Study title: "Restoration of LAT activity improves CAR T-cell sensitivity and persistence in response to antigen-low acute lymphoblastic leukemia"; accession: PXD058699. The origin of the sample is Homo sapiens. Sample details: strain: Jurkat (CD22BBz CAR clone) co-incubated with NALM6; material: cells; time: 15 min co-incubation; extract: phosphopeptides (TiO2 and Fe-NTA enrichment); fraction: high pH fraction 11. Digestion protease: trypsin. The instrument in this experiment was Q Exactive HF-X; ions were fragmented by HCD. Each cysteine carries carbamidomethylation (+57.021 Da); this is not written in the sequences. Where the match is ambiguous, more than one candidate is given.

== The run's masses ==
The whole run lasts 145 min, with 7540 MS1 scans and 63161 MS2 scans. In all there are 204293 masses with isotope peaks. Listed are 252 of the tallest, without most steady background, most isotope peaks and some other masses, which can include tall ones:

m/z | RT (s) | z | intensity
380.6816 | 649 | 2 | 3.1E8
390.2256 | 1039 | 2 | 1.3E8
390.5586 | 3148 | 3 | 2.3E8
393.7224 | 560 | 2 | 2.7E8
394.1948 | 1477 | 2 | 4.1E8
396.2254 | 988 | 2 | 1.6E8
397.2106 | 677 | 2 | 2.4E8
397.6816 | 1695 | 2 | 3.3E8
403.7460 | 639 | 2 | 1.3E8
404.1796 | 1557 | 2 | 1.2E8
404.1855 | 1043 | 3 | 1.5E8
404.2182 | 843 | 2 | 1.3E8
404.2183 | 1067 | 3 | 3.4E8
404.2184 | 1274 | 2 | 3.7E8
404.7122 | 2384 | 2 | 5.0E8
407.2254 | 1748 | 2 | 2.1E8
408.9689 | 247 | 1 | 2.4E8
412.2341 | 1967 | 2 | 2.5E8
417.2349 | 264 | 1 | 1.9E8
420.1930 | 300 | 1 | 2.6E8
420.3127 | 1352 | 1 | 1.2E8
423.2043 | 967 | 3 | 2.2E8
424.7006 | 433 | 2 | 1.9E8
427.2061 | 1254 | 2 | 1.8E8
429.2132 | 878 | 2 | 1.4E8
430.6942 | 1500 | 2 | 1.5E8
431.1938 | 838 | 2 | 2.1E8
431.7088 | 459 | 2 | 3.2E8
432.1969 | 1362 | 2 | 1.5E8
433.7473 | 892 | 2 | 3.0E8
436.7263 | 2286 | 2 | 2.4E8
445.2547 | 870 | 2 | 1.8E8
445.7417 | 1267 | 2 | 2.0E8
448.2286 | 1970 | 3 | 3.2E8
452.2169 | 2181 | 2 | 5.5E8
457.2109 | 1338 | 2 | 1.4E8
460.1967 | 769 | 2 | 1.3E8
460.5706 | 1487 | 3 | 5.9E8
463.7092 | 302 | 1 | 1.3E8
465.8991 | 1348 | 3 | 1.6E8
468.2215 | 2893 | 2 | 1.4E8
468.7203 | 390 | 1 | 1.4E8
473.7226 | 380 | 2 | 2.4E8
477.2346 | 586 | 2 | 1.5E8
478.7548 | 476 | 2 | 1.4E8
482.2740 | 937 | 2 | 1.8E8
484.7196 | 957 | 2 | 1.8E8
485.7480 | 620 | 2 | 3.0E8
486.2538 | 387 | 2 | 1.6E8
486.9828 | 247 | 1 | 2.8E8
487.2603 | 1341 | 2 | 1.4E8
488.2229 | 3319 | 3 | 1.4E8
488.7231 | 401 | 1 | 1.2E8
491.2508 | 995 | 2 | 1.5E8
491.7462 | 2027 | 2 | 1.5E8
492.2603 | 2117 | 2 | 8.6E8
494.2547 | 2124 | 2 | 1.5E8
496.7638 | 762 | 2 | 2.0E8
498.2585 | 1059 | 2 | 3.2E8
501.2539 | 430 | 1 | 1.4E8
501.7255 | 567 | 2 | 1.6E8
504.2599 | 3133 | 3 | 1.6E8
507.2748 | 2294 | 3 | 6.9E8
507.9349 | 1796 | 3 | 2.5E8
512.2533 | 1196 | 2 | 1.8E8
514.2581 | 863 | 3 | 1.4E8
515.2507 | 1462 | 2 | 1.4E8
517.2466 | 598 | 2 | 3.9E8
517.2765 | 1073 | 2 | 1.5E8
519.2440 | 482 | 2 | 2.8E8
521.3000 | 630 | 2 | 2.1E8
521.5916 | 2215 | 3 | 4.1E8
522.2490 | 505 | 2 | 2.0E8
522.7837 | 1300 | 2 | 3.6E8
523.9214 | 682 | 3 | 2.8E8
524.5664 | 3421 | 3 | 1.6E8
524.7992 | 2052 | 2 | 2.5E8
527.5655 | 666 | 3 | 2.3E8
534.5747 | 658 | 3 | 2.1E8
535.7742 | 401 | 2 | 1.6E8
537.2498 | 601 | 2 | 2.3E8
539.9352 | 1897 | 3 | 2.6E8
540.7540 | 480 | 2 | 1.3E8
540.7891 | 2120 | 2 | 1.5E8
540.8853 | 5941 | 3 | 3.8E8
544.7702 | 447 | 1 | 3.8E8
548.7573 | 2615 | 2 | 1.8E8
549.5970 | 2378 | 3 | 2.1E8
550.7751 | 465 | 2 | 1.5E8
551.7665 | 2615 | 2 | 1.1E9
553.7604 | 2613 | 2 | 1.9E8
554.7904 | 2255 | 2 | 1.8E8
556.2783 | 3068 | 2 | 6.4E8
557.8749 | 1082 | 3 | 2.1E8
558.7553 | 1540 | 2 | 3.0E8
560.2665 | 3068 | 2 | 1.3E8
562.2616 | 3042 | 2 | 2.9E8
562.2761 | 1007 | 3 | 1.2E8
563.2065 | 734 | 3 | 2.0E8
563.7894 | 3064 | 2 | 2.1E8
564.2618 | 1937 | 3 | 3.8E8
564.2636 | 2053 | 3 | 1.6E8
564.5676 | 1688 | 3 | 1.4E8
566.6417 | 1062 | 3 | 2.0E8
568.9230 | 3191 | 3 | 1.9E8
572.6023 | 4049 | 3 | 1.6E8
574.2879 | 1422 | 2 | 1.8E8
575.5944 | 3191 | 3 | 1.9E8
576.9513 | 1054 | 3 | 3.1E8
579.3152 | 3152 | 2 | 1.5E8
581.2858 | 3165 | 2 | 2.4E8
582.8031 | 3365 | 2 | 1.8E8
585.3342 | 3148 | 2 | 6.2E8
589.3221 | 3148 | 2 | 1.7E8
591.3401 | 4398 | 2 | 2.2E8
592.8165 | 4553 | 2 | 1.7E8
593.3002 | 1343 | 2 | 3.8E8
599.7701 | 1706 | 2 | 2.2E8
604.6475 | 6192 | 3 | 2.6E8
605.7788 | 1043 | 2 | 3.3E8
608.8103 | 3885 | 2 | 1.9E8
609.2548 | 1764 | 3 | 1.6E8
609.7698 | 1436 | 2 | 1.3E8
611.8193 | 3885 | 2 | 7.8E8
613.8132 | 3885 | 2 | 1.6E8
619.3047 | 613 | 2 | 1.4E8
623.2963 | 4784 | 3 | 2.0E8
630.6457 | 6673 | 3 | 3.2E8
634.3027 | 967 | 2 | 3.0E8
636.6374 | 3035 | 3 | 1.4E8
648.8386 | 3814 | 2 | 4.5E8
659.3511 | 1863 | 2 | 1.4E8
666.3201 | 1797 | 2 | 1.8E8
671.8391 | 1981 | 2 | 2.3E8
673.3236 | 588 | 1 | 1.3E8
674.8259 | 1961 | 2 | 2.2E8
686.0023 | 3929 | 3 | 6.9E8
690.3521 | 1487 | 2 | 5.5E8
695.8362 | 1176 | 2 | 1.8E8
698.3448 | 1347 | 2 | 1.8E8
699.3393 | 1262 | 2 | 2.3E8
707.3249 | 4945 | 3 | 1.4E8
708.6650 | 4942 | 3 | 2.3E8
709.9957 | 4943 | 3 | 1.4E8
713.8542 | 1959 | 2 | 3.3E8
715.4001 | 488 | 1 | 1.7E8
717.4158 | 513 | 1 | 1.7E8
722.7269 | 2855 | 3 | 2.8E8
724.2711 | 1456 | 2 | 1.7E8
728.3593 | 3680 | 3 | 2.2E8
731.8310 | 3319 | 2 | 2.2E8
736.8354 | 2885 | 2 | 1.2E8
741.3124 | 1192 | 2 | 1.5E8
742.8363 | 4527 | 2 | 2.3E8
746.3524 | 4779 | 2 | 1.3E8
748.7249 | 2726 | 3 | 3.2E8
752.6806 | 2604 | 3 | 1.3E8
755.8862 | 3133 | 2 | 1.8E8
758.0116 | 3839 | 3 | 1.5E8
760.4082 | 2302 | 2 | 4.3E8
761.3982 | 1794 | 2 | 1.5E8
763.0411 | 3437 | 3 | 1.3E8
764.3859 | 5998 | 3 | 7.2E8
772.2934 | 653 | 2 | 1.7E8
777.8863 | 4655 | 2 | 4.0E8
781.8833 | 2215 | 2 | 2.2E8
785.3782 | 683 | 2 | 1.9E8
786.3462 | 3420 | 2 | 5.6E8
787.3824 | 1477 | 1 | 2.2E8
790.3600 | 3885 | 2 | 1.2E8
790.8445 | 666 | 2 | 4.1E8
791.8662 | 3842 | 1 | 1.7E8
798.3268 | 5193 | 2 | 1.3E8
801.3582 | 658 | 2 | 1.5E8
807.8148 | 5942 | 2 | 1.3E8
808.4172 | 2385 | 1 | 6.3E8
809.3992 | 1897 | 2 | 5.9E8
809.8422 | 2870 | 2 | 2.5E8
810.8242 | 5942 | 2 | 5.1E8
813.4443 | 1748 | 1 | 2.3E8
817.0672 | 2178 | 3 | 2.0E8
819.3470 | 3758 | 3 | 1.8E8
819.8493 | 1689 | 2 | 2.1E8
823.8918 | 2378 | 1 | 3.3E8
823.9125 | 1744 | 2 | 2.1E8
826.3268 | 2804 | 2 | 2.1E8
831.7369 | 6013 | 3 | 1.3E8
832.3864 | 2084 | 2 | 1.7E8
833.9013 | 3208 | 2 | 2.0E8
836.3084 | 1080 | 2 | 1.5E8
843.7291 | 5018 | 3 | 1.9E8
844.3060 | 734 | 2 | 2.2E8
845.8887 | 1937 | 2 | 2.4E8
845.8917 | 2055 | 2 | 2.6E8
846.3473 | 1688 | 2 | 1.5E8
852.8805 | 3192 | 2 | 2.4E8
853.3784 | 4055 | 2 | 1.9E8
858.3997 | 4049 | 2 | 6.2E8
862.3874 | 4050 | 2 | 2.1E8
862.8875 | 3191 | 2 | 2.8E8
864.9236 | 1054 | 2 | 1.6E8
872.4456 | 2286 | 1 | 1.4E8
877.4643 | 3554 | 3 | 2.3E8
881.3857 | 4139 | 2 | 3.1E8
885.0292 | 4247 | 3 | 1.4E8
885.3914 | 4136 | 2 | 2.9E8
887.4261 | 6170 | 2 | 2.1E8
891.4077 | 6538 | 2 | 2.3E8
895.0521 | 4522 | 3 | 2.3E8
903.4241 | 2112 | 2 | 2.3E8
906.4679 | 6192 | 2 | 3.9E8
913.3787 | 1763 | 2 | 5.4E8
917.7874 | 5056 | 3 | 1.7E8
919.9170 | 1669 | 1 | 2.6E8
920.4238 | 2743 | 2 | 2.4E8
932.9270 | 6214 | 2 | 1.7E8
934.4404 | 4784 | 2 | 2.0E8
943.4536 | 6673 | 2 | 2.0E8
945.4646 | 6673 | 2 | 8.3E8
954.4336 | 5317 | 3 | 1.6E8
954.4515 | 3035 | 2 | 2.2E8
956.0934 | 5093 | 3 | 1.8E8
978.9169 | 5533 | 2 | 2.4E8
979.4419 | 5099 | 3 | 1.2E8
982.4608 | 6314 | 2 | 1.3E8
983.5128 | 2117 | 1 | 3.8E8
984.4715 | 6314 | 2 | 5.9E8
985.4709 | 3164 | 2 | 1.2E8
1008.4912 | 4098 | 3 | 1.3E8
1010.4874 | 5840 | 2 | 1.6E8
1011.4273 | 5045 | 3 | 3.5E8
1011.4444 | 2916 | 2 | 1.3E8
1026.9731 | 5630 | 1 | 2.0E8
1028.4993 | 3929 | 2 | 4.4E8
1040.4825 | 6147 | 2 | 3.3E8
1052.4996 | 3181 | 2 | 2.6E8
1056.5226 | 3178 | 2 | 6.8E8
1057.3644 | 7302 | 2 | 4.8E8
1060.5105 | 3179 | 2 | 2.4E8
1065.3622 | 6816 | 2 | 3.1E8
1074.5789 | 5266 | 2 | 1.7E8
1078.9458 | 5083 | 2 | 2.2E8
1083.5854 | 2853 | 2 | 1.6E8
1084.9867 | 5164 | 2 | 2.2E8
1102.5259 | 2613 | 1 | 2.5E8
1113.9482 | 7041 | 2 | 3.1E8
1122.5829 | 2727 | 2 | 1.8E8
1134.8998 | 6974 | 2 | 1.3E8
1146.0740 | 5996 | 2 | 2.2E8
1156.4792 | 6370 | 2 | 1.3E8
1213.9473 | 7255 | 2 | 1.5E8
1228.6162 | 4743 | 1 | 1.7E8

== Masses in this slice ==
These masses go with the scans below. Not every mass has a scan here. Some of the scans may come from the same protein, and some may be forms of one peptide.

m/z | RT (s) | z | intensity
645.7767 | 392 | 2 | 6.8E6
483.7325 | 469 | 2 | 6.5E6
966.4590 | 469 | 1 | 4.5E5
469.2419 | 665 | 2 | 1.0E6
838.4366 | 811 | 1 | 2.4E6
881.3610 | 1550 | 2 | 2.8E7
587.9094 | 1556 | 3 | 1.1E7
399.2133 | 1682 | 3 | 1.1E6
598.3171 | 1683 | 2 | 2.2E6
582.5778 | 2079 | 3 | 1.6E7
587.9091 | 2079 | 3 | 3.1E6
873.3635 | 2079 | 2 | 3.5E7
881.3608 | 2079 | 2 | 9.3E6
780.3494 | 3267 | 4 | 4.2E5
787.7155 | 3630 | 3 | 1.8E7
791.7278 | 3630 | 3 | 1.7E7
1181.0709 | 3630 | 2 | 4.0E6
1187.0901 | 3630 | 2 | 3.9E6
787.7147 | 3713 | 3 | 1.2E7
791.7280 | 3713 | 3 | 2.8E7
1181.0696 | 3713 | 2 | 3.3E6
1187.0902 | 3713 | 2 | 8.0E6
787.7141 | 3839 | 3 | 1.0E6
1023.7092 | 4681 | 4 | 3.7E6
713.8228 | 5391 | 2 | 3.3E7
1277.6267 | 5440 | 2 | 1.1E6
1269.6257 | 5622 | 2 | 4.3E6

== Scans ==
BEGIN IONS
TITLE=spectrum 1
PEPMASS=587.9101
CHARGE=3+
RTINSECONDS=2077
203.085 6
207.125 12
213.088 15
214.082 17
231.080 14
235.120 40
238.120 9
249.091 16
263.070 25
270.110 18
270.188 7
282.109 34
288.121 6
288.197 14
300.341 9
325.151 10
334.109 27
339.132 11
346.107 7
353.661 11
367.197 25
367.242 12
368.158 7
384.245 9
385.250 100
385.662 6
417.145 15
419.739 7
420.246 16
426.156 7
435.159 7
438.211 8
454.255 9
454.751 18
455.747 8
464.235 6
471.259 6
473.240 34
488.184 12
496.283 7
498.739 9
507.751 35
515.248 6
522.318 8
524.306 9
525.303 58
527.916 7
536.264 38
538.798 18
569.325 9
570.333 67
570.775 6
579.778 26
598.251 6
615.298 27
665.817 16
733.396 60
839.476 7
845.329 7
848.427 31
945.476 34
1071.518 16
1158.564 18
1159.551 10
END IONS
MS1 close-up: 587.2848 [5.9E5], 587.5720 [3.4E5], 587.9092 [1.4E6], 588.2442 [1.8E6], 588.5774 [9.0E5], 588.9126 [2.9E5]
What each peak is:
* 288.197 = y2
* 385.250 = y3
* 570.333 = y5
* 733.396 = y6
* 367.197 = y6^2+
* 848.427 = y7
* 945.476 = y8
* 473.240 = y8^2+
* 334.109 = b3
* 435.159 = b4
* 270.188 = y2-H2O
* 367.242 = y3-H2O
* 496.283 = y4-NH3
* 464.235 = y8-H2O^2+
* 507.751 = y9-H3PO4^2+
* 1071.518 = y10-H3PO4
* 536.264 = y10-H3PO4^2+
* 1158.564 = y11-H3PO4
* 579.778 = y11-H3PO4^2+
* 615.298 = y12-H3PO4^2+
* 665.817 = y13-H3PO4^2+
* 270.110 = b3-CH4SO
* 417.145 = b4-H2O
* 488.184 = b5-H2O
* 207.125 = int. PH-CO
* 213.088 = int. PD
* 231.080 = int. M(ox)T-H2O
* 235.120 = int. PH
* 249.091 = int. M(ox)T
* 263.070 = int. DM(ox)
Best candidate: ADM(ox)TASGS(ph)PDYGQPHK(+4), probability 0.99
Protein: Friend leukemia integration 1 transcription factor (FLI1, Q01543)

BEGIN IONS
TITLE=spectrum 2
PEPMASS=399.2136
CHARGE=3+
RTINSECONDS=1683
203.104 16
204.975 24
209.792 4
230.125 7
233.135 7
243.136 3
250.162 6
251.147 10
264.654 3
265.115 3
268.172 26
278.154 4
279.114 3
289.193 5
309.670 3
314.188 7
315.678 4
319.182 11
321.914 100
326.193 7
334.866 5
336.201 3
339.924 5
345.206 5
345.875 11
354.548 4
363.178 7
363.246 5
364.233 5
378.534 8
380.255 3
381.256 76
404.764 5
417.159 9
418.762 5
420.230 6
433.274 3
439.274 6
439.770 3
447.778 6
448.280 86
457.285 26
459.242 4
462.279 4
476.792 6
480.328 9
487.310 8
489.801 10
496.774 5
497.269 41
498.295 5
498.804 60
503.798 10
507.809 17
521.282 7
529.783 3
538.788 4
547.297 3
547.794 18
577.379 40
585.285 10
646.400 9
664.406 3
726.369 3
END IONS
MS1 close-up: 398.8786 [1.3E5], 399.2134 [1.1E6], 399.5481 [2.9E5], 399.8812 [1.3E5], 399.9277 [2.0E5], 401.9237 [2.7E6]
What each peak is:
* 268.172 = y2
* 381.256 = y3
* 480.328 = y4
* 577.379 = y5
* 289.193 = y5^2+
* 497.269 = y8^2+
* 547.794 = y9^2+
* 203.104 = b2
* 250.162 = y2-H2O
* 251.147 = y2-NH3
* 363.246 = y3-H2O
* 364.233 = y3-NH3
* 646.400 = y6-H3PO4
* 726.369 = y6-H2O
* 404.764 = y7-H3PO4^2+
* 448.280 = y8-H3PO4^2+
* 498.804 = y9-H3PO4^2+
* 538.788 = y9-H2O^2+
* 521.282 = b5-H3PO4
* 309.670 = b6-H3PO4^2+
* 417.159 = int. SR(+6)S(ph)
Best candidate: TTSR(+6)S(ph)PVLSR(+6), probability 0.98
Protein: Mitogen-activated protein kinase kinase kinase kinase 4 (MAP4K4, O95819)

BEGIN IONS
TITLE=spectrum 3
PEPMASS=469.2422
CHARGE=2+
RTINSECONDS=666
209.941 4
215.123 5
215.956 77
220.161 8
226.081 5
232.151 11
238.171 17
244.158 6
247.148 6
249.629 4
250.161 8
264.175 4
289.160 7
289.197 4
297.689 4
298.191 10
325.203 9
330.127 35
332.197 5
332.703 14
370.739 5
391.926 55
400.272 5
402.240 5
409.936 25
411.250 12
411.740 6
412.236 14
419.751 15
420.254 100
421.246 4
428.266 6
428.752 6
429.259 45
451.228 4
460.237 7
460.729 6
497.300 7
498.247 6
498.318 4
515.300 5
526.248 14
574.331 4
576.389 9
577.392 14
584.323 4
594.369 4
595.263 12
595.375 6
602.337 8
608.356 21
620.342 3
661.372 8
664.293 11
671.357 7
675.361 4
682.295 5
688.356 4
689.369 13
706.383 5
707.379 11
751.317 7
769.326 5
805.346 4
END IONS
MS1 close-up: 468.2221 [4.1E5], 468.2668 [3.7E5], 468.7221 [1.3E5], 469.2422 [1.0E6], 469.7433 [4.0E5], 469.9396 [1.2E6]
What each peak is:
* 238.171 = y2
* 325.203 = y3
* 412.236 = y4
* 608.356 = y6
* 330.127 = b2
* 526.248 = b4
* 220.161 = y2-H2O
* 247.148 = y5-H2O^2+
* 232.151 = b2-H3PO4
* 515.300 = b5-H3PO4
* 602.337 = b6-H3PO4
* 689.369 = b7-H3PO4
* 420.254 = p-H3PO4^2+
* 460.237 = p-H2O^2+
* 460.729 = p-NH3^2+
Best candidate: R(+6)S(ph)PVSSSK(+4), probability 0.99
Protein: Nuclear receptor coactivator 6 (NCOA6, Q14686)

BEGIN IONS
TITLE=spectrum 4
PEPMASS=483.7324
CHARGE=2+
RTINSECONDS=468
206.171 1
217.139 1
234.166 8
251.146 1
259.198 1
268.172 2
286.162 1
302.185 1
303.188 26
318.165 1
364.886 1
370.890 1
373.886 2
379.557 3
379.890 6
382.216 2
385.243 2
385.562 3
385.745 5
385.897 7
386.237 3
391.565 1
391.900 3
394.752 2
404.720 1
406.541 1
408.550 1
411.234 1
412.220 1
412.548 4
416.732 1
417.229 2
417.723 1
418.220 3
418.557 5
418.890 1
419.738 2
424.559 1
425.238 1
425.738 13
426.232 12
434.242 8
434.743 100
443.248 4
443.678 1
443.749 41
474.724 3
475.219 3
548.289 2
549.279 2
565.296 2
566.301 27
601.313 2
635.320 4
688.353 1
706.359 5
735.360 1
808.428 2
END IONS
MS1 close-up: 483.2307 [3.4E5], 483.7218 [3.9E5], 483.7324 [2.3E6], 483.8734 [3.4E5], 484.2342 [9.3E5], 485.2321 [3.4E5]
What each peak is:
* 268.172 = y2
* 382.216 = y3
* 566.301 = y5
* 234.166 = b2
* 251.146 = y2-NH3
* 548.289 = y5-H2O
* 549.279 = y5-NH3
* 635.320 = y6-H3PO4
* 318.165 = y6-H3PO4^2+
* 706.359 = y7-H3PO4
* 217.139 = b2-NH3
* 303.188 = b3-H3PO4
* 601.313 = b6-H3PO4
* 688.353 = b7-H3PO4
* 206.171 = a2
* 434.743 = p-H3PO4^2+
* 474.724 = p-H2O^2+
* 475.219 = p-NH3^2+
Best candidate: R(+6)AS(ph)PSNSR(+6), probability 0.99
Protein: Nuclear receptor coactivator 6 (NCOA6, Q14686)

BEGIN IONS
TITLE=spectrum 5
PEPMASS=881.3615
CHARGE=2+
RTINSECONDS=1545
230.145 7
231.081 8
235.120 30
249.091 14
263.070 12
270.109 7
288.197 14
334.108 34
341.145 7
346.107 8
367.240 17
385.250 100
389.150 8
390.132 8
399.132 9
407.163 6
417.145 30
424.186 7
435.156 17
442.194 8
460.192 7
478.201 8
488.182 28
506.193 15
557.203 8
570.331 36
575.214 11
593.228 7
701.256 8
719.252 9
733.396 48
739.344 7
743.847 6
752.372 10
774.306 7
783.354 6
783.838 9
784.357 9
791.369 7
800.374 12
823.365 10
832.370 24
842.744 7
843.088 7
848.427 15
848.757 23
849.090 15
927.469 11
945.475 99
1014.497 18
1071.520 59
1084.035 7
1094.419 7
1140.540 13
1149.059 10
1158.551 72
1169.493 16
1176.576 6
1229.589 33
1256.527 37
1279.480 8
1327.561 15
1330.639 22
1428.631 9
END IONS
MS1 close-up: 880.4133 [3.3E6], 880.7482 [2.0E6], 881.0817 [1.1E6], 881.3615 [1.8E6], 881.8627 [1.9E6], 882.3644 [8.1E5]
Same neutral mass as scan 1, in a different charge state, but 9 min earlier. The peaks in common include scan 1's b3, b4, y2, y3, y5, y6, y7 and y8.
What each peak is:
* 288.197 = y2
* 385.250 = y3
* 570.331 = y5
* 733.396 = y6
* 848.427 = y7
* 945.475 = y8
* 1169.493 = y10
* 1256.527 = y11
* 1327.561 = y12
* 334.108 = b3
* 435.156 = b4
* 506.193 = b5
* 593.228 = b6
* 367.240 = y3-H2O
* 927.469 = y8-H2O
* 1014.497 = y9-H3PO4
* 1071.520 = y10-H3PO4
* 1158.551 = y11-H3PO4
* 1229.589 = y12-H3PO4
* 1330.639 = y13-H3PO4
* 739.344 = y14-H3PO4^2+
* 270.109 = b3-CH4SO
* 417.145 = b4-H2O
* 442.194 = b5-CH4SO
* 488.182 = b5-H2O
* 575.214 = b6-H2O
* 1094.419 = b11-H3PO4
* 407.163 = a4
* 478.201 = a5
* 832.370 = p-H3PO4^2+
* 231.081 = int. M(ox)T-H2O
* 235.120 = int. PH
* 249.091 = int. M(ox)T
* 263.070 = int. DM(ox)
Best candidate: ADM(ox)TASGS(ph)PDYGQPHK(+4), probability 0.99
Protein: Friend leukemia integration 1 transcription factor (FLI1, Q01543)

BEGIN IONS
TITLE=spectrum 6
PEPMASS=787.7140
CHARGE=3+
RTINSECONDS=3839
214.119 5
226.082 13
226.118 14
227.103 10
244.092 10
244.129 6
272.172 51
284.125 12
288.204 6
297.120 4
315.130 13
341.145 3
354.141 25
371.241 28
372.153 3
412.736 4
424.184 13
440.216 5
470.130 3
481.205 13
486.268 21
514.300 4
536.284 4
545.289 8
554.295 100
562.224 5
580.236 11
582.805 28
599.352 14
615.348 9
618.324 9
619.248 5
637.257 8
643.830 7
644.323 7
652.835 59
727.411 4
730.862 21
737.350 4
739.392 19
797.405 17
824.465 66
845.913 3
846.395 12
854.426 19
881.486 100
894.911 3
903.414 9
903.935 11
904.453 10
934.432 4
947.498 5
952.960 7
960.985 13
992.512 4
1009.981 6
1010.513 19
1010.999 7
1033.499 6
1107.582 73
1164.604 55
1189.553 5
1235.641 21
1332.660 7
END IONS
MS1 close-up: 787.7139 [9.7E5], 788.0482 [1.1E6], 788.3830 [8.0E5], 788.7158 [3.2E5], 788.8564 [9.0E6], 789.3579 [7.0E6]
What each peak is:
* 288.204 = y2
* 514.300 = y4
* 615.348 = y5
* 846.395 = y14^2+
* 903.414 = y15^2+
* 952.960 = y16^2+
* 1009.981 = y17^2+
* 244.129 = b3
* 797.405 = y14-H3PO4^2+
* 854.426 = y15-H3PO4^2+
* 894.911 = y15-NH3^2+
* 960.985 = y17-H3PO4^2+
* 1010.513 = y18-H3PO4^2+
* 226.118 = b3-H2O
* 440.216 = b5-NH3
Best candidate: GSVVNVNPTNTRPQS(ph)DTPEIR, probability 0.80
Protein: Mitogen-activated protein kinase kinase kinase kinase 4 (MAP4K4, O95819), if the peptide is right

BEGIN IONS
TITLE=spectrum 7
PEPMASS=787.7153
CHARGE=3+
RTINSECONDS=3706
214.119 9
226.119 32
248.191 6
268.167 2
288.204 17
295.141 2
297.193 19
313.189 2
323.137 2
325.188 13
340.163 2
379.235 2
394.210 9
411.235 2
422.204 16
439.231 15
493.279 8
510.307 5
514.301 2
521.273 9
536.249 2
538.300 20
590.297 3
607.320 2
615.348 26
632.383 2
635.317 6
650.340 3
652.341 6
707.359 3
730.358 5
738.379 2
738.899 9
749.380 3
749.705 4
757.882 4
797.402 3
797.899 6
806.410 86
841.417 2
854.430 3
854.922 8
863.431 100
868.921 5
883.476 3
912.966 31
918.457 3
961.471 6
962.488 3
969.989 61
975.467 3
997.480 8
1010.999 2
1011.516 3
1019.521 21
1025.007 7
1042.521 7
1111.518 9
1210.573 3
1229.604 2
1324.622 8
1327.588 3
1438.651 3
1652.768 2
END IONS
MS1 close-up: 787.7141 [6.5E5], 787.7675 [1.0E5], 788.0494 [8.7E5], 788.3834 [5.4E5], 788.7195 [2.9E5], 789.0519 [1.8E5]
What each peak is:
* 288.204 = y2
* 514.301 = y4
* 615.348 = y5
* 1042.521 = y9
* 650.340 = y11^2+
* 707.359 = y12^2+
* 757.882 = y13^2+
* 806.410 = y14^2+
* 863.431 = y15^2+
* 912.966 = y16^2+
* 969.989 = y17^2+
* 1019.521 = y18^2+
* 797.402 = y14-H2O^2+
* 797.899 = y14-NH3^2+
* 854.430 = y15-H2O^2+
* 854.922 = y15-NH3^2+
* 961.471 = y17-NH3^2+
* 1010.999 = y18-NH3^2+
* 226.119 = b3-H3PO4
* 325.188 = b4-H3PO4
* 439.231 = b5-H3PO4
* 538.300 = b6-H3PO4
* 652.341 = b7-H3PO4
* 214.119 = int. VN
* 313.189 = int. VVN
Best candidate: GS(ph)VVNVNPTNTRPQSDTPEIR, probability 0.99
Protein: Mitogen-activated protein kinase kinase kinase kinase 4 (MAP4K4, O95819)

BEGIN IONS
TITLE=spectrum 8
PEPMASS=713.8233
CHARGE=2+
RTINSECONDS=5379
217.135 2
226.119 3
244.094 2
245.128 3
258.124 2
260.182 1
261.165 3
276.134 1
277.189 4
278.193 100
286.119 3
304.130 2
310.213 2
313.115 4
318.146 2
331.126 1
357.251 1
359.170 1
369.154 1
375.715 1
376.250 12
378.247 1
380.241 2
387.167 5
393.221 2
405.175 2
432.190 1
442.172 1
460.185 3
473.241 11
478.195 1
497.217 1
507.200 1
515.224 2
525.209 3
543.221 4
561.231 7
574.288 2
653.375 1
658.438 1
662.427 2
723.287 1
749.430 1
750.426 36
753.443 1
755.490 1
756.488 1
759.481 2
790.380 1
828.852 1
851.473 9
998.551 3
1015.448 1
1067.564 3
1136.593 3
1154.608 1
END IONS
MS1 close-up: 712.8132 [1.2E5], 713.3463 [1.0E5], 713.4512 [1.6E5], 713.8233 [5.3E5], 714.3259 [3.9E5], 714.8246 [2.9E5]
What each peak is:
* 278.193 = y2
* 393.221 = y3
* 653.375 = y5
* 750.426 = y6
* 375.715 = y6^2+
* 851.473 = y7
* 998.551 = y8
* 260.182 = y2-H2O
* 261.165 = y2-NH3
* 1067.564 = y9-H3PO4
* 1154.608 = y10-H3PO4
* 244.094 = b3-H2O
* 331.126 = b4-H3PO4
* 478.195 = b5-H3PO4
* 217.135 = int. PF-CO
* 245.128 = int. PF
* 473.241 = int. PFID
Best candidate: SSSS(ph)FTPFIDPR(+6), probability 0.60 / SSS(ph)SFTPFIDPR(+6), probability 0.20 / S(ph)SSSFTPFIDPR(+6), probability 0.10 / SS(ph)SSFTPFIDPR(+6), probability 0.05
Protein: Mitogen-activated protein kinase kinase kinase kinase 4 (MAP4K4, O95819)

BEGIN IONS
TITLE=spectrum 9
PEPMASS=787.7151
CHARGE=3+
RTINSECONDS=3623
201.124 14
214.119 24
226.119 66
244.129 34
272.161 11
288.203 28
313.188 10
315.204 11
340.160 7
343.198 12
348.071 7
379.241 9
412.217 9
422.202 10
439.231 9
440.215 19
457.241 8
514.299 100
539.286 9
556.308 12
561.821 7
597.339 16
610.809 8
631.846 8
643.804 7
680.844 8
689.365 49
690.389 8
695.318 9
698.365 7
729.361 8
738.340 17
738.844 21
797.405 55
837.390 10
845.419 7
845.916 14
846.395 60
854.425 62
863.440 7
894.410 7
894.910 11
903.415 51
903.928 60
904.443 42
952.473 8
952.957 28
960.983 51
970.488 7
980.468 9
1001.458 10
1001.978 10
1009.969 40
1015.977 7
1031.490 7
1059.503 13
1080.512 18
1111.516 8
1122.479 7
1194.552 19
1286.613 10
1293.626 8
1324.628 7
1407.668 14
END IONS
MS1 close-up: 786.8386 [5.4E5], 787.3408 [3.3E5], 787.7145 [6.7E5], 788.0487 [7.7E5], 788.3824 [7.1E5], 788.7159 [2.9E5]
What each peak is:
* 288.203 = y2
* 514.299 = y4
* 695.318 = y5
* 1122.479 = y9
* 846.395 = y14^2+
* 903.415 = y15^2+
* 1009.969 = y17^2+
* 1059.503 = y18^2+
* 244.129 = b3
* 343.198 = b4
* 457.241 = b5
* 556.308 = b6
* 597.339 = y5-H3PO4
* 738.340 = y12-H2O^2+
* 797.405 = y14-H3PO4^2+
* 837.390 = y14-H2O^2+
* 854.425 = y15-H3PO4^2+
* 894.410 = y15-H2O^2+
* 960.983 = y17-H3PO4^2+
* 1001.458 = y17-NH3^2+
* 226.119 = b3-H2O
* 439.231 = b5-H2O
* 440.215 = b5-NH3
* 539.286 = b6-NH3
* 315.204 = a4
* 214.119 = int. VN
* 313.188 = int. VVN
* 412.217 = int. VNPT
* 738.844 = y12-H2O^2+ iso1
* 894.910 = y15-H2O^2+ iso1
Best candidate: GSVVNVNPTNTRPQSDT(ph)PEIR, probability 0.98
Protein: Mitogen-activated protein kinase kinase kinase kinase 4 (MAP4K4, O95819)

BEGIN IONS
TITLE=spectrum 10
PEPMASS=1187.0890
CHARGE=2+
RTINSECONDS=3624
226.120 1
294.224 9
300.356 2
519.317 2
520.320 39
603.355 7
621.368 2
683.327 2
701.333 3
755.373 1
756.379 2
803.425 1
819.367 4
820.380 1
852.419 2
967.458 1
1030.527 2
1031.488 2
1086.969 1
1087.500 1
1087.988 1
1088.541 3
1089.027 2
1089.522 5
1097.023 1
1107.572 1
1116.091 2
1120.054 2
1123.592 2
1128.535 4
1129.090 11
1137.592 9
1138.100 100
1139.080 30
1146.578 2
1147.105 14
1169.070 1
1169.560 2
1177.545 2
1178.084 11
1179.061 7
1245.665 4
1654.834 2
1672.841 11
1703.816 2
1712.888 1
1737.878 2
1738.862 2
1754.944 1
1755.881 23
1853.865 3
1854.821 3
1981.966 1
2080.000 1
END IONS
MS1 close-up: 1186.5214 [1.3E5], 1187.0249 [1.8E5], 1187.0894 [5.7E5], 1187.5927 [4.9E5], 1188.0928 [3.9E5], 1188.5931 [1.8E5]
What each peak is:
* 294.224 = y2
* 520.320 = y4
* 701.333 = y5
* 1703.816 = y14
* 852.419 = y14^2+
* 1245.665 = b12
* 1672.841 = b16
* 1853.865 = b17
* 1097.023 = b20^2+
* 603.355 = y5-H3PO4
* 683.327 = y5-H2O
* 1030.527 = y9-H3PO4
* 803.425 = y14-H3PO4^2+
* 226.120 = b3-H2O
* 1654.834 = b16-H2O
* 1755.881 = b17-H3PO4
* 1981.966 = b19-H3PO4
* 1138.100 = p-H3PO4^2+
* 1178.084 = p-H2O^2+
Best candidate: GSVVNVNPTNTR(+6)PQSDT(ph)PEIR(+6), probability 0.90
Protein: Mitogen-activated protein kinase kinase kinase kinase 4 (MAP4K4, O95819)

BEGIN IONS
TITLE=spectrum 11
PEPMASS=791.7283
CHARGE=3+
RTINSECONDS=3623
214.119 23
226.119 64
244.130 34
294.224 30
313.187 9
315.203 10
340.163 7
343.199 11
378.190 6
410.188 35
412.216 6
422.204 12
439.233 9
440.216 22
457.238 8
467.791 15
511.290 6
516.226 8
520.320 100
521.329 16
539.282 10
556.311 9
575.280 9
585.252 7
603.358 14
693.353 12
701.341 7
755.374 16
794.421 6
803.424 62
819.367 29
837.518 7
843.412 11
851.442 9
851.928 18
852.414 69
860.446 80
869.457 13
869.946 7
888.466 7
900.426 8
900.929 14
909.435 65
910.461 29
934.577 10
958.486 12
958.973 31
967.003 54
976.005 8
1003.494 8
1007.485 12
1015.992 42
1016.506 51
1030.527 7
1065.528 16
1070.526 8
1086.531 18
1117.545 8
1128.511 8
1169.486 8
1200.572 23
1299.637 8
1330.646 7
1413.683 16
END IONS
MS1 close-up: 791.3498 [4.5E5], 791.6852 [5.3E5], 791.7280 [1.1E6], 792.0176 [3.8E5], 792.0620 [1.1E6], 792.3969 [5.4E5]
The same neutral mass as scan 10, in a different charge state and at about the same time. Shared peaks include scan 10's y2, y4, y5 and y14^2+.
What each peak is:
* 294.224 = y2
* 520.320 = y4
* 701.341 = y5
* 516.226 = y8^2+
* 1128.511 = y9
* 852.414 = y14^2+
* 909.435 = y15^2+
* 958.973 = y16^2+
* 1015.992 = y17^2+
* 1065.528 = y18^2+
* 244.130 = b3
* 343.199 = b4
* 457.238 = b5
* 556.311 = b6
* 603.358 = y5-H3PO4
* 1030.527 = y9-H3PO4
* 803.424 = y14-H3PO4^2+
* 843.412 = y14-H2O^2+
* 860.446 = y15-H3PO4^2+
* 900.426 = y15-H2O^2+
* 900.929 = y15-NH3^2+
* 967.003 = y17-H3PO4^2+
* 1007.485 = y17-NH3^2+
* 226.119 = b3-H2O
* 439.233 = b5-H2O
* 440.216 = b5-NH3
* 539.282 = b6-NH3
* 315.203 = a4
* 214.119 = int. VN
* 313.187 = int. VVN
Best candidate: GSVVNVNPTNTR(+6)PQSDT(ph)PEIR(+6), probability 0.98
Protein: Mitogen-activated protein kinase kinase kinase kinase 4 (MAP4K4, O95819)

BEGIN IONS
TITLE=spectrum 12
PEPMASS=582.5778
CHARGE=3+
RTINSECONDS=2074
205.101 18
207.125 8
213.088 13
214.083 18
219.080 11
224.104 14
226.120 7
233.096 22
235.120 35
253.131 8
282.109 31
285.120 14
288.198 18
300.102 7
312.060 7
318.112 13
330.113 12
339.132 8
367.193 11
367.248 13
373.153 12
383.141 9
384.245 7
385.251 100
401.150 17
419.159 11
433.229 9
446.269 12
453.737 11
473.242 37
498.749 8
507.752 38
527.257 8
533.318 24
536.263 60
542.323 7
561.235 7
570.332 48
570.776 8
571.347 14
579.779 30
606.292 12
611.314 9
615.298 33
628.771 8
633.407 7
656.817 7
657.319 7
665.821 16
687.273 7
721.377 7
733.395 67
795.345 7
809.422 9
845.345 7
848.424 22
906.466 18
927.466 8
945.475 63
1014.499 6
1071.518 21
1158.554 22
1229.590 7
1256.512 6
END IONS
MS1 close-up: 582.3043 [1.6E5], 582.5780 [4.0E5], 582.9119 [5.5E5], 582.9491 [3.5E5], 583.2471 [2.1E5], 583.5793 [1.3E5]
Relative to scan 5, this peptide measures about 16.00 Da lighter. Recurring here: that scan's y2, y3, y5, y6, y7, y8 and y11. Shifted by that mass: that scan's b3 to 318.112, b4 to 419.159.
What each peak is:
* 288.198 = y2
* 385.251 = y3
* 570.332 = y5
* 733.395 = y6
* 848.424 = y7
* 945.475 = y8
* 473.242 = y8^2+
* 1256.512 = y11
* 628.771 = y11^2+
* 318.112 = b3
* 419.159 = b4
* 927.466 = y8-H2O
* 1014.499 = y9-H3PO4
* 507.752 = y9-H3PO4^2+
* 1071.518 = y10-H3PO4
* 536.263 = y10-H3PO4^2+
* 1158.554 = y11-H3PO4
* 579.779 = y11-H3PO4^2+
* 1229.590 = y12-H3PO4
* 615.298 = y12-H3PO4^2+
* 665.821 = y13-H3PO4^2+
* 300.102 = b3-H2O
* 401.150 = b4-H2O
* 205.101 = int. MT-CO
* 207.125 = int. PH-CO
* 213.088 = int. PD
* 226.120 = int. QP
* 233.096 = int. MT
* 235.120 = int. PH
* 312.060 = int. SGS(ph)
* 561.235 = int. PDYGQ
Best candidate: ADMTASGS(ph)PDYGQPHK(+4), probability 0.99
Protein: Friend leukemia integration 1 transcription factor (FLI1, Q01543)

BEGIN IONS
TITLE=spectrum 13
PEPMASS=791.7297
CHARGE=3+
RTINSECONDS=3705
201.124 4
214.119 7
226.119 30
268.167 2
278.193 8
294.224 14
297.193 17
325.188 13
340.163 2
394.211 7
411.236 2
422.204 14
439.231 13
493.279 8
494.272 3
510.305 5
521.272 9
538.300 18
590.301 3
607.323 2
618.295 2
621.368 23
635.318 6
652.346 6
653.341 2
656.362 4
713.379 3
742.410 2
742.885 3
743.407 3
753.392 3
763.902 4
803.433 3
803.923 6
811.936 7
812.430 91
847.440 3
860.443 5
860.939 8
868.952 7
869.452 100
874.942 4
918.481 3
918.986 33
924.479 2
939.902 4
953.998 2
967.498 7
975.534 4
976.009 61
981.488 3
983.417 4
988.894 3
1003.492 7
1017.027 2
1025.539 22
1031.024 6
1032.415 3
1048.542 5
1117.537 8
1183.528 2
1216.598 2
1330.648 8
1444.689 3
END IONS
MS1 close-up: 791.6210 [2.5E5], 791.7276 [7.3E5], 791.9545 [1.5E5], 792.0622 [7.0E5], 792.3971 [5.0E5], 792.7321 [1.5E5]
Relative to scan 7, the neutral mass is about 12.04 Da heavier. Shifted by that mass, divided by the ion's charge: scan 7's y11^2+ to 656.362, y12^2+ to 713.379, y13^2+ to 763.902, y14^2+ to 812.430, y15^2+ to 869.452.
What each peak is:
* 294.224 = y2
* 621.368 = y5
* 1048.542 = y9
* 656.362 = y11^2+
* 713.379 = y12^2+
* 763.902 = y13^2+
* 812.430 = y14^2+
* 869.452 = y15^2+
* 918.986 = y16^2+
* 976.009 = y17^2+
* 1025.539 = y18^2+
* 803.923 = y14-NH3^2+
* 860.443 = y15-H2O^2+
* 860.939 = y15-NH3^2+
* 967.498 = y17-NH3^2+
* 1017.027 = y18-NH3^2+
* 226.119 = b3-H3PO4
* 325.188 = b4-H3PO4
* 439.231 = b5-H3PO4
* 538.300 = b6-H3PO4
* 652.346 = b7-H3PO4
* 214.119 = int. VN
Best candidate: GS(ph)VVNVNPTNTR(+6)PQSDTPEIR(+6), probability 0.99
Protein: Mitogen-activated protein kinase kinase kinase kinase 4 (MAP4K4, O95819)

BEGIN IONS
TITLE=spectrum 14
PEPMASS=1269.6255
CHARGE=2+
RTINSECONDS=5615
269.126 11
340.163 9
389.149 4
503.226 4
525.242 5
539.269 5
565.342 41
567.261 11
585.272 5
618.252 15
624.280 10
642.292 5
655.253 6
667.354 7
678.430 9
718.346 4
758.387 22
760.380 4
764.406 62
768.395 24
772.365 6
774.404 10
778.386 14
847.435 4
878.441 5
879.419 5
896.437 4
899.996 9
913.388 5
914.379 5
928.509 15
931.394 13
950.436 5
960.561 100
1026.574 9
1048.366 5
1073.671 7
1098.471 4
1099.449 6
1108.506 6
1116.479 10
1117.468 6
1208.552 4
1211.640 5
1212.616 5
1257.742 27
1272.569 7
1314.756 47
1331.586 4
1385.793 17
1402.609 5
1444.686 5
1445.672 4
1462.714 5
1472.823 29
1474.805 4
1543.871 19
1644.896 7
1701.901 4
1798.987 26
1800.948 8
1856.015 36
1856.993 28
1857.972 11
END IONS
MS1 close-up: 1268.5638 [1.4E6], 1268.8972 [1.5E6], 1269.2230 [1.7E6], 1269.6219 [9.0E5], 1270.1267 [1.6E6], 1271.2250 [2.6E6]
What each peak is:
* 565.342 = y5
* 678.430 = y6
* 960.561 = y10
* 1257.742 = y13
* 1314.756 = y14
* 1385.793 = y15
* 1472.823 = y16
* 1543.871 = y17
* 1644.896 = y18
* 1798.987 = y20
* 899.996 = y20^2+
* 1856.015 = y21
* 928.509 = y21^2+
* 1026.574 = y23^2+
* 389.149 = b4-H3PO4
* 585.272 = b6-H3PO4
* 642.292 = b7-H3PO4
Best candidate: MTSS(ph)PVGPGTASAGPSLPGGALPTSVR(+6), probability 0.75 / MTS(ph)SPVGPGTASAGPSLPGGALPTSVR(+6), probability 0.15 / MT(ph)SSPVGPGTASAGPSLPGGALPTSVR(+6), probability 0.05
Protein: Nuclear receptor coactivator 6 (NCOA6, Q14686)

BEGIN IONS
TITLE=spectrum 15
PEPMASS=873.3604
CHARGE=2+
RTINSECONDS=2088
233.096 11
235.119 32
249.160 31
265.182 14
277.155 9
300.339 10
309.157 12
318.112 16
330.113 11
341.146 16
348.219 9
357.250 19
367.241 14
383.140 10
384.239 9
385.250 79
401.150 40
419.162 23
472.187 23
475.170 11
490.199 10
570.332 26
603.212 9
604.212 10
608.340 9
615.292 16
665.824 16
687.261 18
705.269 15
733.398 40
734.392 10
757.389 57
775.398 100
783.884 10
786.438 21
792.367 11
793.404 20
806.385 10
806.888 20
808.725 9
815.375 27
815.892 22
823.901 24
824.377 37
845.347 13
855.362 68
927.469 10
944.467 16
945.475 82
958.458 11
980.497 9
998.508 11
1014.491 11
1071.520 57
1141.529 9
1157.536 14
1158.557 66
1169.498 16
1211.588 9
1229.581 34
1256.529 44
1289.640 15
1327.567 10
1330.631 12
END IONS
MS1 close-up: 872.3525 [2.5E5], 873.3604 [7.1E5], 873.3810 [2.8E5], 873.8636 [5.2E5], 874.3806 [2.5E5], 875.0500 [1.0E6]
The same neutral mass as scan 12, at another charge and at about the same time. Recurring here: that scan's b3, b4, y3, y5, y6, y8 and y11.
What each peak is:
* 385.250 = y3
* 570.332 = y5
* 733.398 = y6
* 945.475 = y8
* 1169.498 = y10
* 1256.529 = y11
* 1327.567 = y12
* 318.112 = b3
* 419.162 = b4
* 490.199 = b5
* 367.241 = y3-H2O
* 927.469 = y8-H2O
* 1014.491 = y9-H3PO4
* 1071.520 = y10-H3PO4
* 1158.557 = y11-H3PO4
* 1229.581 = y12-H3PO4
* 615.292 = y12-H3PO4^2+
* 1330.631 = y13-H3PO4
* 665.824 = y13-H3PO4^2+
* 401.150 = b4-H2O
* 472.187 = b5-H2O
* 824.377 = p-H3PO4^2+
* 233.096 = int. MT
* 235.119 = int. PH
Best candidate: ADMTASGS(ph)PDYGQPHK(+4), probability 0.99
Protein: Friend leukemia integration 1 transcription factor (FLI1, Q01543)

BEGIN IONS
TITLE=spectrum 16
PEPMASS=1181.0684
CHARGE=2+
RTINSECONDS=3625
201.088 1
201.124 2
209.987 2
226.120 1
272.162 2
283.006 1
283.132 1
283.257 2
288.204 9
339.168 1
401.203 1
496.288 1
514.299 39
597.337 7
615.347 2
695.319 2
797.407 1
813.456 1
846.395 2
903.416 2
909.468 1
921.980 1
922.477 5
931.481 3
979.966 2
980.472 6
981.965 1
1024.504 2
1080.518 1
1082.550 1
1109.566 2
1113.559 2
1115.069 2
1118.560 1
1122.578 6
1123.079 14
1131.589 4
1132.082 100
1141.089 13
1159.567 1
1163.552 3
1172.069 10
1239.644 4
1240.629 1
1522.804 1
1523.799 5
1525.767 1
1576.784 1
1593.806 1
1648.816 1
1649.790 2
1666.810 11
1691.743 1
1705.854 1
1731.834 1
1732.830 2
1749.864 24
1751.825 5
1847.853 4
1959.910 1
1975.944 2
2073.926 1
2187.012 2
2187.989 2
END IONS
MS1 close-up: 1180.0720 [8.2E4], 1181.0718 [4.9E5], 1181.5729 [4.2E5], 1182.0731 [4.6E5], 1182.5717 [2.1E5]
Same neutral mass as scan 9, at another charge and at about the same time. Shared peaks include scan 9's y2, y4, y5, y14^2+ and y15^2+.
What each peak is:
* 288.204 = y2
* 514.299 = y4
* 695.319 = y5
* 846.395 = y14^2+
* 903.416 = y15^2+
* 1239.644 = b12
* 1666.810 = b16
* 1847.853 = b17
* 2073.926 = b19
* 2187.012 = b20
* 496.288 = y4-H2O
* 597.337 = y5-H3PO4
* 1024.504 = y9-H3PO4
* 1593.806 = y14-H3PO4
* 797.407 = y14-H3PO4^2+
* 226.120 = b3-H2O
* 1648.816 = b16-H2O
* 1649.790 = b16-NH3
* 1749.864 = b17-H3PO4
* 1975.944 = b19-H3PO4
* 1132.082 = p-H3PO4^2+
* 1172.069 = p-H2O^2+
Best candidate: GSVVNVNPTNTRPQSDT(ph)PEIR, probability 0.90
Protein: Mitogen-activated protein kinase kinase kinase kinase 4 (MAP4K4, O95819)

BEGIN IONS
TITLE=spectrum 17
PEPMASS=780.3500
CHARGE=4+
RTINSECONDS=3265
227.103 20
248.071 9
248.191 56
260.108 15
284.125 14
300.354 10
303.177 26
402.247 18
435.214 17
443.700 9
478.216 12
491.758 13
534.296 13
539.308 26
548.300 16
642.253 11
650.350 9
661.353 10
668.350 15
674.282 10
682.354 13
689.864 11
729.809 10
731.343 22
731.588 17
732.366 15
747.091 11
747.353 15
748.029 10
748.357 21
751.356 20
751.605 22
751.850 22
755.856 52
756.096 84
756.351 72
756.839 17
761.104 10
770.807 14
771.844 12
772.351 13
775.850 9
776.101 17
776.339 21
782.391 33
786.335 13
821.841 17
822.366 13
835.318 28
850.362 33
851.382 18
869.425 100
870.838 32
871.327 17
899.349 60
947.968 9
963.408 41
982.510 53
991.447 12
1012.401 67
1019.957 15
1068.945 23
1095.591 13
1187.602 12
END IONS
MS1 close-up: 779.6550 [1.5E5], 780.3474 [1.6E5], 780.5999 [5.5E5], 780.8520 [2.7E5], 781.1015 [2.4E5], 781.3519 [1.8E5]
What each peak is:
* 303.177 = y3
* 402.247 = y4
* 539.308 = y5
* 668.350 = y6
* 782.391 = y7
* 869.425 = y8
* 435.214 = y8^2+
* 982.510 = y9
* 491.758 = y9^2+
* 1095.591 = y10
* 548.300 = y10^2+
* 661.353 = y12^2+
* 689.864 = y13^2+
* 443.700 = b7^2+
* 642.253 = b10^2+
* 770.807 = b12^2+
* 835.318 = b13^2+
* 870.838 = b14^2+
* 899.349 = b15^2+
* 1012.401 = b17^2+
* 1068.945 = b18^2+
* 478.216 = b8-H3PO4^2+
* 786.335 = b13-H3PO4^2+
* 821.841 = b14-H3PO4^2+
* 850.362 = b15-H3PO4^2+
* 963.408 = b17-H3PO4^2+
* 1019.957 = b18-H3PO4^2+
* 755.856 = p-H3PO4^4+
* 775.850 = p-H2O^4+
* 776.101 = p-NH3^4+
* 227.103 = int. PE
* 284.125 = int. GPE
Best candidate: REAEERDS(ph)TEQEEAGPEILSNEHVGAR, probability 0.95
Protein: Zinc finger E-box-binding homeobox 1 (ZEB1, P37275)

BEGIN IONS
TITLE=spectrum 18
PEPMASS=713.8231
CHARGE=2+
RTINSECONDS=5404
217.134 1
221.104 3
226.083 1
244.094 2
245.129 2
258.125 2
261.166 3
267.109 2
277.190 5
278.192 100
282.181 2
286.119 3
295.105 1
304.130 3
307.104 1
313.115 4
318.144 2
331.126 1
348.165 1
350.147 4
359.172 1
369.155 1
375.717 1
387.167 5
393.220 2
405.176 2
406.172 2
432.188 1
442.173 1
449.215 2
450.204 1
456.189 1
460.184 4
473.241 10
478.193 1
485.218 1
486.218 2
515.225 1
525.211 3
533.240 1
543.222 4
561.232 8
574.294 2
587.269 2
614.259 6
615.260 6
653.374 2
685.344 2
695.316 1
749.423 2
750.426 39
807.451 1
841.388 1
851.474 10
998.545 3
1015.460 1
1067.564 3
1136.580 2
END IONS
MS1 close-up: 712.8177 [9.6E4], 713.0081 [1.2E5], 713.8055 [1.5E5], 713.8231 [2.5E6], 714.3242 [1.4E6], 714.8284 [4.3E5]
What each peak is:
* 278.192 = y2
* 393.220 = y3
* 653.374 = y5
* 750.426 = y6
* 375.717 = y6^2+
* 851.474 = y7
* 998.545 = y8
* 261.166 = y2-NH3
* 1067.564 = y9-H3PO4
* 244.094 = b3-H2O
* 331.126 = b4-H3PO4
* 478.193 = b5-H3PO4
* 217.134 = int. PF-CO
* 245.129 = int. PF
* 473.241 = int. PFID
Best candidate: SSSS(ph)FTPFIDPR(+6), probability 0.55 / SSS(ph)SFTPFIDPR(+6), probability 0.15 / S(ph)SSSFTPFIDPR(+6), probability 0.15 / SS(ph)SSFTPFIDPR(+6), probability 0.10
Protein: Mitogen-activated protein kinase kinase kinase kinase 4 (MAP4K4, O95819)

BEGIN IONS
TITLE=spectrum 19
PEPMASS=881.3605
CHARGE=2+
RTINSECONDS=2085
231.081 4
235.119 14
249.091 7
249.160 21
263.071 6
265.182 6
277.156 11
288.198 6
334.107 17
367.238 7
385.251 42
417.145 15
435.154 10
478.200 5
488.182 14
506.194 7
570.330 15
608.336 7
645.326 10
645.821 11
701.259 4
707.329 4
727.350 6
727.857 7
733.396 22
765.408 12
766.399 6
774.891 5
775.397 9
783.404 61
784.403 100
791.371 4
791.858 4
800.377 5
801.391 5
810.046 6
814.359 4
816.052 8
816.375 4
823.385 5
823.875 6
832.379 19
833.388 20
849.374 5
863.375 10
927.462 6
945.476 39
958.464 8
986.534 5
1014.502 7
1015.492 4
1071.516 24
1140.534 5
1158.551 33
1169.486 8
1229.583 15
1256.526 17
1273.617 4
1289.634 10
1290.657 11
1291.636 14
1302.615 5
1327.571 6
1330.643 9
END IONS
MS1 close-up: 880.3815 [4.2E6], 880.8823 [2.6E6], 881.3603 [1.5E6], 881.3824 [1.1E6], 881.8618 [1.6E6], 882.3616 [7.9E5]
Same precursor as scan 5, but 9 min later. Shared peaks include that scan's y2, y3, y5, y6, y8, y10, y11 and y12.
What each peak is:
* 288.198 = y2
* 385.251 = y3
* 570.330 = y5
* 733.396 = y6
* 945.476 = y8
* 1169.486 = y10
* 1256.526 = y11
* 1327.571 = y12
* 334.107 = b3
* 435.154 = b4
* 506.194 = b5
* 367.238 = y3-H2O
* 927.462 = y8-H2O
* 1014.502 = y9-H3PO4
* 1071.516 = y10-H3PO4
* 1158.551 = y11-H3PO4
* 1229.583 = y12-H3PO4
* 1330.643 = y13-H3PO4
* 417.145 = b4-H2O
* 488.182 = b5-H2O
* 478.200 = a5
* 832.379 = p-H3PO4^2+
* 231.081 = int. M(ox)T-H2O
* 235.119 = int. PH
* 249.091 = int. M(ox)T
* 263.071 = int. DM(ox)
Best candidate: ADM(ox)TASGS(ph)PDYGQPHK(+4), probability 0.99
Protein: Friend leukemia integration 1 transcription factor (FLI1, Q01543)

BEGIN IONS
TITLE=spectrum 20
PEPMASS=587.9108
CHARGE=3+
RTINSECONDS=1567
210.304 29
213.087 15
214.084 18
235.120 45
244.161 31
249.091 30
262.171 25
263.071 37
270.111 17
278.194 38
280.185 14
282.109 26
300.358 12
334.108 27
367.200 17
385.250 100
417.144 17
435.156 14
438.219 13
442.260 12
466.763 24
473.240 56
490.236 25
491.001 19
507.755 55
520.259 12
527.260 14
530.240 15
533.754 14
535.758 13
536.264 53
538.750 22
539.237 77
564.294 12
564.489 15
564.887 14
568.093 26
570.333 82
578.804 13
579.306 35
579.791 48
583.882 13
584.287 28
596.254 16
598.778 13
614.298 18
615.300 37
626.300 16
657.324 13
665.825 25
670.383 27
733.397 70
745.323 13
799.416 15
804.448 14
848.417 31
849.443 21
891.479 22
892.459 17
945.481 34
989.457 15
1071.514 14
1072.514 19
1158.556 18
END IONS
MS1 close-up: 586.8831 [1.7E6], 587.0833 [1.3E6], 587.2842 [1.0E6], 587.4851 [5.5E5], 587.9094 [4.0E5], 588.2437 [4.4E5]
Same precursor as scan 1, but 8 min earlier. Recurring here: that scan's b4, y3, y5, y6, y6^2+, y7, y8 and y8^2+.
What each peak is:
* 385.250 = y3
* 570.333 = y5
* 733.397 = y6
* 367.200 = y6^2+
* 848.417 = y7
* 945.481 = y8
* 473.240 = y8^2+
* 334.108 = b3
* 435.156 = b4
* 507.755 = y9-H3PO4^2+
* 1071.514 = y10-H3PO4
* 536.264 = y10-H3PO4^2+
* 1158.556 = y11-H3PO4
* 615.300 = y12-H3PO4^2+
* 665.825 = y13-H3PO4^2+
* 270.111 = b3-CH4SO
* 417.144 = b4-H2O
* 1072.514 = y10-H3PO4 iso1
Best candidate: ADM(ox)TASGS(ph)PDYGQPHK(+4), probability 0.99
Protein: Friend leukemia integration 1 transcription factor (FLI1, Q01543)

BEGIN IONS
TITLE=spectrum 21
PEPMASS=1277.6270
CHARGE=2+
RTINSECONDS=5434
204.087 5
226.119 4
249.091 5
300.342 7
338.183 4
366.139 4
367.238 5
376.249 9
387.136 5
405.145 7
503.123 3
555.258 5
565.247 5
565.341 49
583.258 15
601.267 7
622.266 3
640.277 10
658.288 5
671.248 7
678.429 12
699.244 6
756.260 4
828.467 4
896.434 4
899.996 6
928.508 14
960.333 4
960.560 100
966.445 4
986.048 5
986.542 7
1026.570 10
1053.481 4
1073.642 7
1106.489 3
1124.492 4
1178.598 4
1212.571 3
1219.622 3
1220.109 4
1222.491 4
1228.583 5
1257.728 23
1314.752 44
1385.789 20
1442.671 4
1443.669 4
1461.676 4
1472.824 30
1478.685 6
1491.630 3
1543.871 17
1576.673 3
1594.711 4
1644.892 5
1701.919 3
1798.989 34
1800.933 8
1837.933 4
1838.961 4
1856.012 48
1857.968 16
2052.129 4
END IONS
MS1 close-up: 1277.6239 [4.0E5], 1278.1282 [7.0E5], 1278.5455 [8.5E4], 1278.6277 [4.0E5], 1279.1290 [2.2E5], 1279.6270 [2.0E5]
What each peak is:
* 367.238 = y3
* 565.341 = y5
* 678.429 = y6
* 960.560 = y10
* 1073.642 = y11
* 1257.728 = y13
* 1314.752 = y14
* 1385.789 = y15
* 1472.824 = y16
* 1543.871 = y17
* 1644.892 = y18
* 1701.919 = y19
* 1798.989 = y20
* 899.996 = y20^2+
* 1856.012 = y21
* 928.508 = y21^2+
* 2052.129 = y23
* 1026.570 = y23^2+
* 249.091 = b2
* 503.123 = b4
* 699.244 = b6
* 756.260 = b7
* 1594.711 = b17
* 1838.961 = y21-NH3
* 405.145 = b4-H3PO4
* 601.267 = b6-H3PO4
* 658.288 = b7-H3PO4
* 1222.491 = b13-H2O
* 1576.673 = b17-H2O
* 671.248 = a6
* 226.119 = int. AGP
Best candidate: M(ox)TSS(ph)PVGPGTASAGPSLPGGALPTSVR(+6), probability 0.65 / M(ox)TS(ph)SPVGPGTASAGPSLPGGALPTSVR(+6), probability 0.30
Protein: Nuclear receptor coactivator 6 (NCOA6, Q14686)

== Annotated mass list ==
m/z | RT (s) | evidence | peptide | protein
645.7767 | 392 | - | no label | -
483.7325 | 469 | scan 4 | R(+6)AS(ph)PSNSR(+6) | NCOA6
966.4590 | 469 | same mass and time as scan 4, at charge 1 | R(+6)AS(ph)PSNSR(+6) | NCOA6
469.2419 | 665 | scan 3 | R(+6)S(ph)PVSSSK(+4) | NCOA6
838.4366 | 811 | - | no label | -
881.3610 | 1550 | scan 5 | ADM(ox)TASGS(ph)PDYGQPHK(+4) | FLI1
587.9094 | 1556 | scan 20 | ADM(ox)TASGS(ph)PDYGQPHK(+4) | FLI1
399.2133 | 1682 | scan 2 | TTSR(+6)S(ph)PVLSR(+6) | MAP4K4
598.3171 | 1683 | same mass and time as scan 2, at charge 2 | TTSR(+6)S(ph)PVLSR(+6) | MAP4K4
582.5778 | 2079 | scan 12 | ADMTASGS(ph)PDYGQPHK(+4) | FLI1
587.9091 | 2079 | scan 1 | ADM(ox)TASGS(ph)PDYGQPHK(+4) | FLI1
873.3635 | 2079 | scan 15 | ADMTASGS(ph)PDYGQPHK(+4) | FLI1
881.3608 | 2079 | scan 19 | ADM(ox)TASGS(ph)PDYGQPHK(+4) | FLI1
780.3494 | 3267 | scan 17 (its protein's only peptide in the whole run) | REAEERDS(ph)TEQEEAGPEILSNEHVGAR | ZEB1 (rests on one peptide)
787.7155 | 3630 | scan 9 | GSVVNVNPTNTRPQSDT(ph)PEIR | MAP4K4
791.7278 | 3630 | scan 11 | GSVVNVNPTNTR(+6)PQSDT(ph)PEIR(+6) | MAP4K4
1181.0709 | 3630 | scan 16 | GSVVNVNPTNTRPQSDT(ph)PEIR | MAP4K4
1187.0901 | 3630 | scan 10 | GSVVNVNPTNTR(+6)PQSDT(ph)PEIR(+6) | MAP4K4
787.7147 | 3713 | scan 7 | GS(ph)VVNVNPTNTRPQSDTPEIR | MAP4K4
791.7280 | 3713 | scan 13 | GS(ph)VVNVNPTNTR(+6)PQSDTPEIR(+6) | MAP4K4
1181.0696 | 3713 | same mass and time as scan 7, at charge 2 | GS(ph)VVNVNPTNTRPQSDTPEIR | MAP4K4
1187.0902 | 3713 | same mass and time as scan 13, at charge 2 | GS(ph)VVNVNPTNTR(+6)PQSDTPEIR(+6) | MAP4K4
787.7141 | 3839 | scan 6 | GSVVNVNPTNTRPQS(ph)DTPEIR (uncertain) | MAP4K4, if the peptide is right
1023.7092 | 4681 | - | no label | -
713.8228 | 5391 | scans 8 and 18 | SSSS(ph)FTPFIDPR(+6) (site uncertain) | MAP4K4
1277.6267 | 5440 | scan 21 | M(ox)TSS(ph)PVGPGTASAGPSLPGGALPTSVR(+6) (site uncertain) | NCOA6
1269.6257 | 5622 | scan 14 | MTSS(ph)PVGPGTASAGPSLPGGALPTSVR(+6) (site uncertain) | NCOA6

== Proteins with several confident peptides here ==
- Scans 2, 7, 8, 9, 10, 11, 13, 16 and 18: 3 peptides of Mitogen-activated protein kinase kinase kinase kinase 4 (MAP4K4, O95819). These scans cover residues 627-636, 852-863 and 899-919 of its 1239 residues. Scan 6 may belong here too.
- Scans 3, 4, 14 and 21: 3 peptides of Nuclear receptor coactivator 6 (NCOA6, Q14686). These scans cover residues 1323-1330, 1808-1815 and 1889-1915 of its 2063 residues.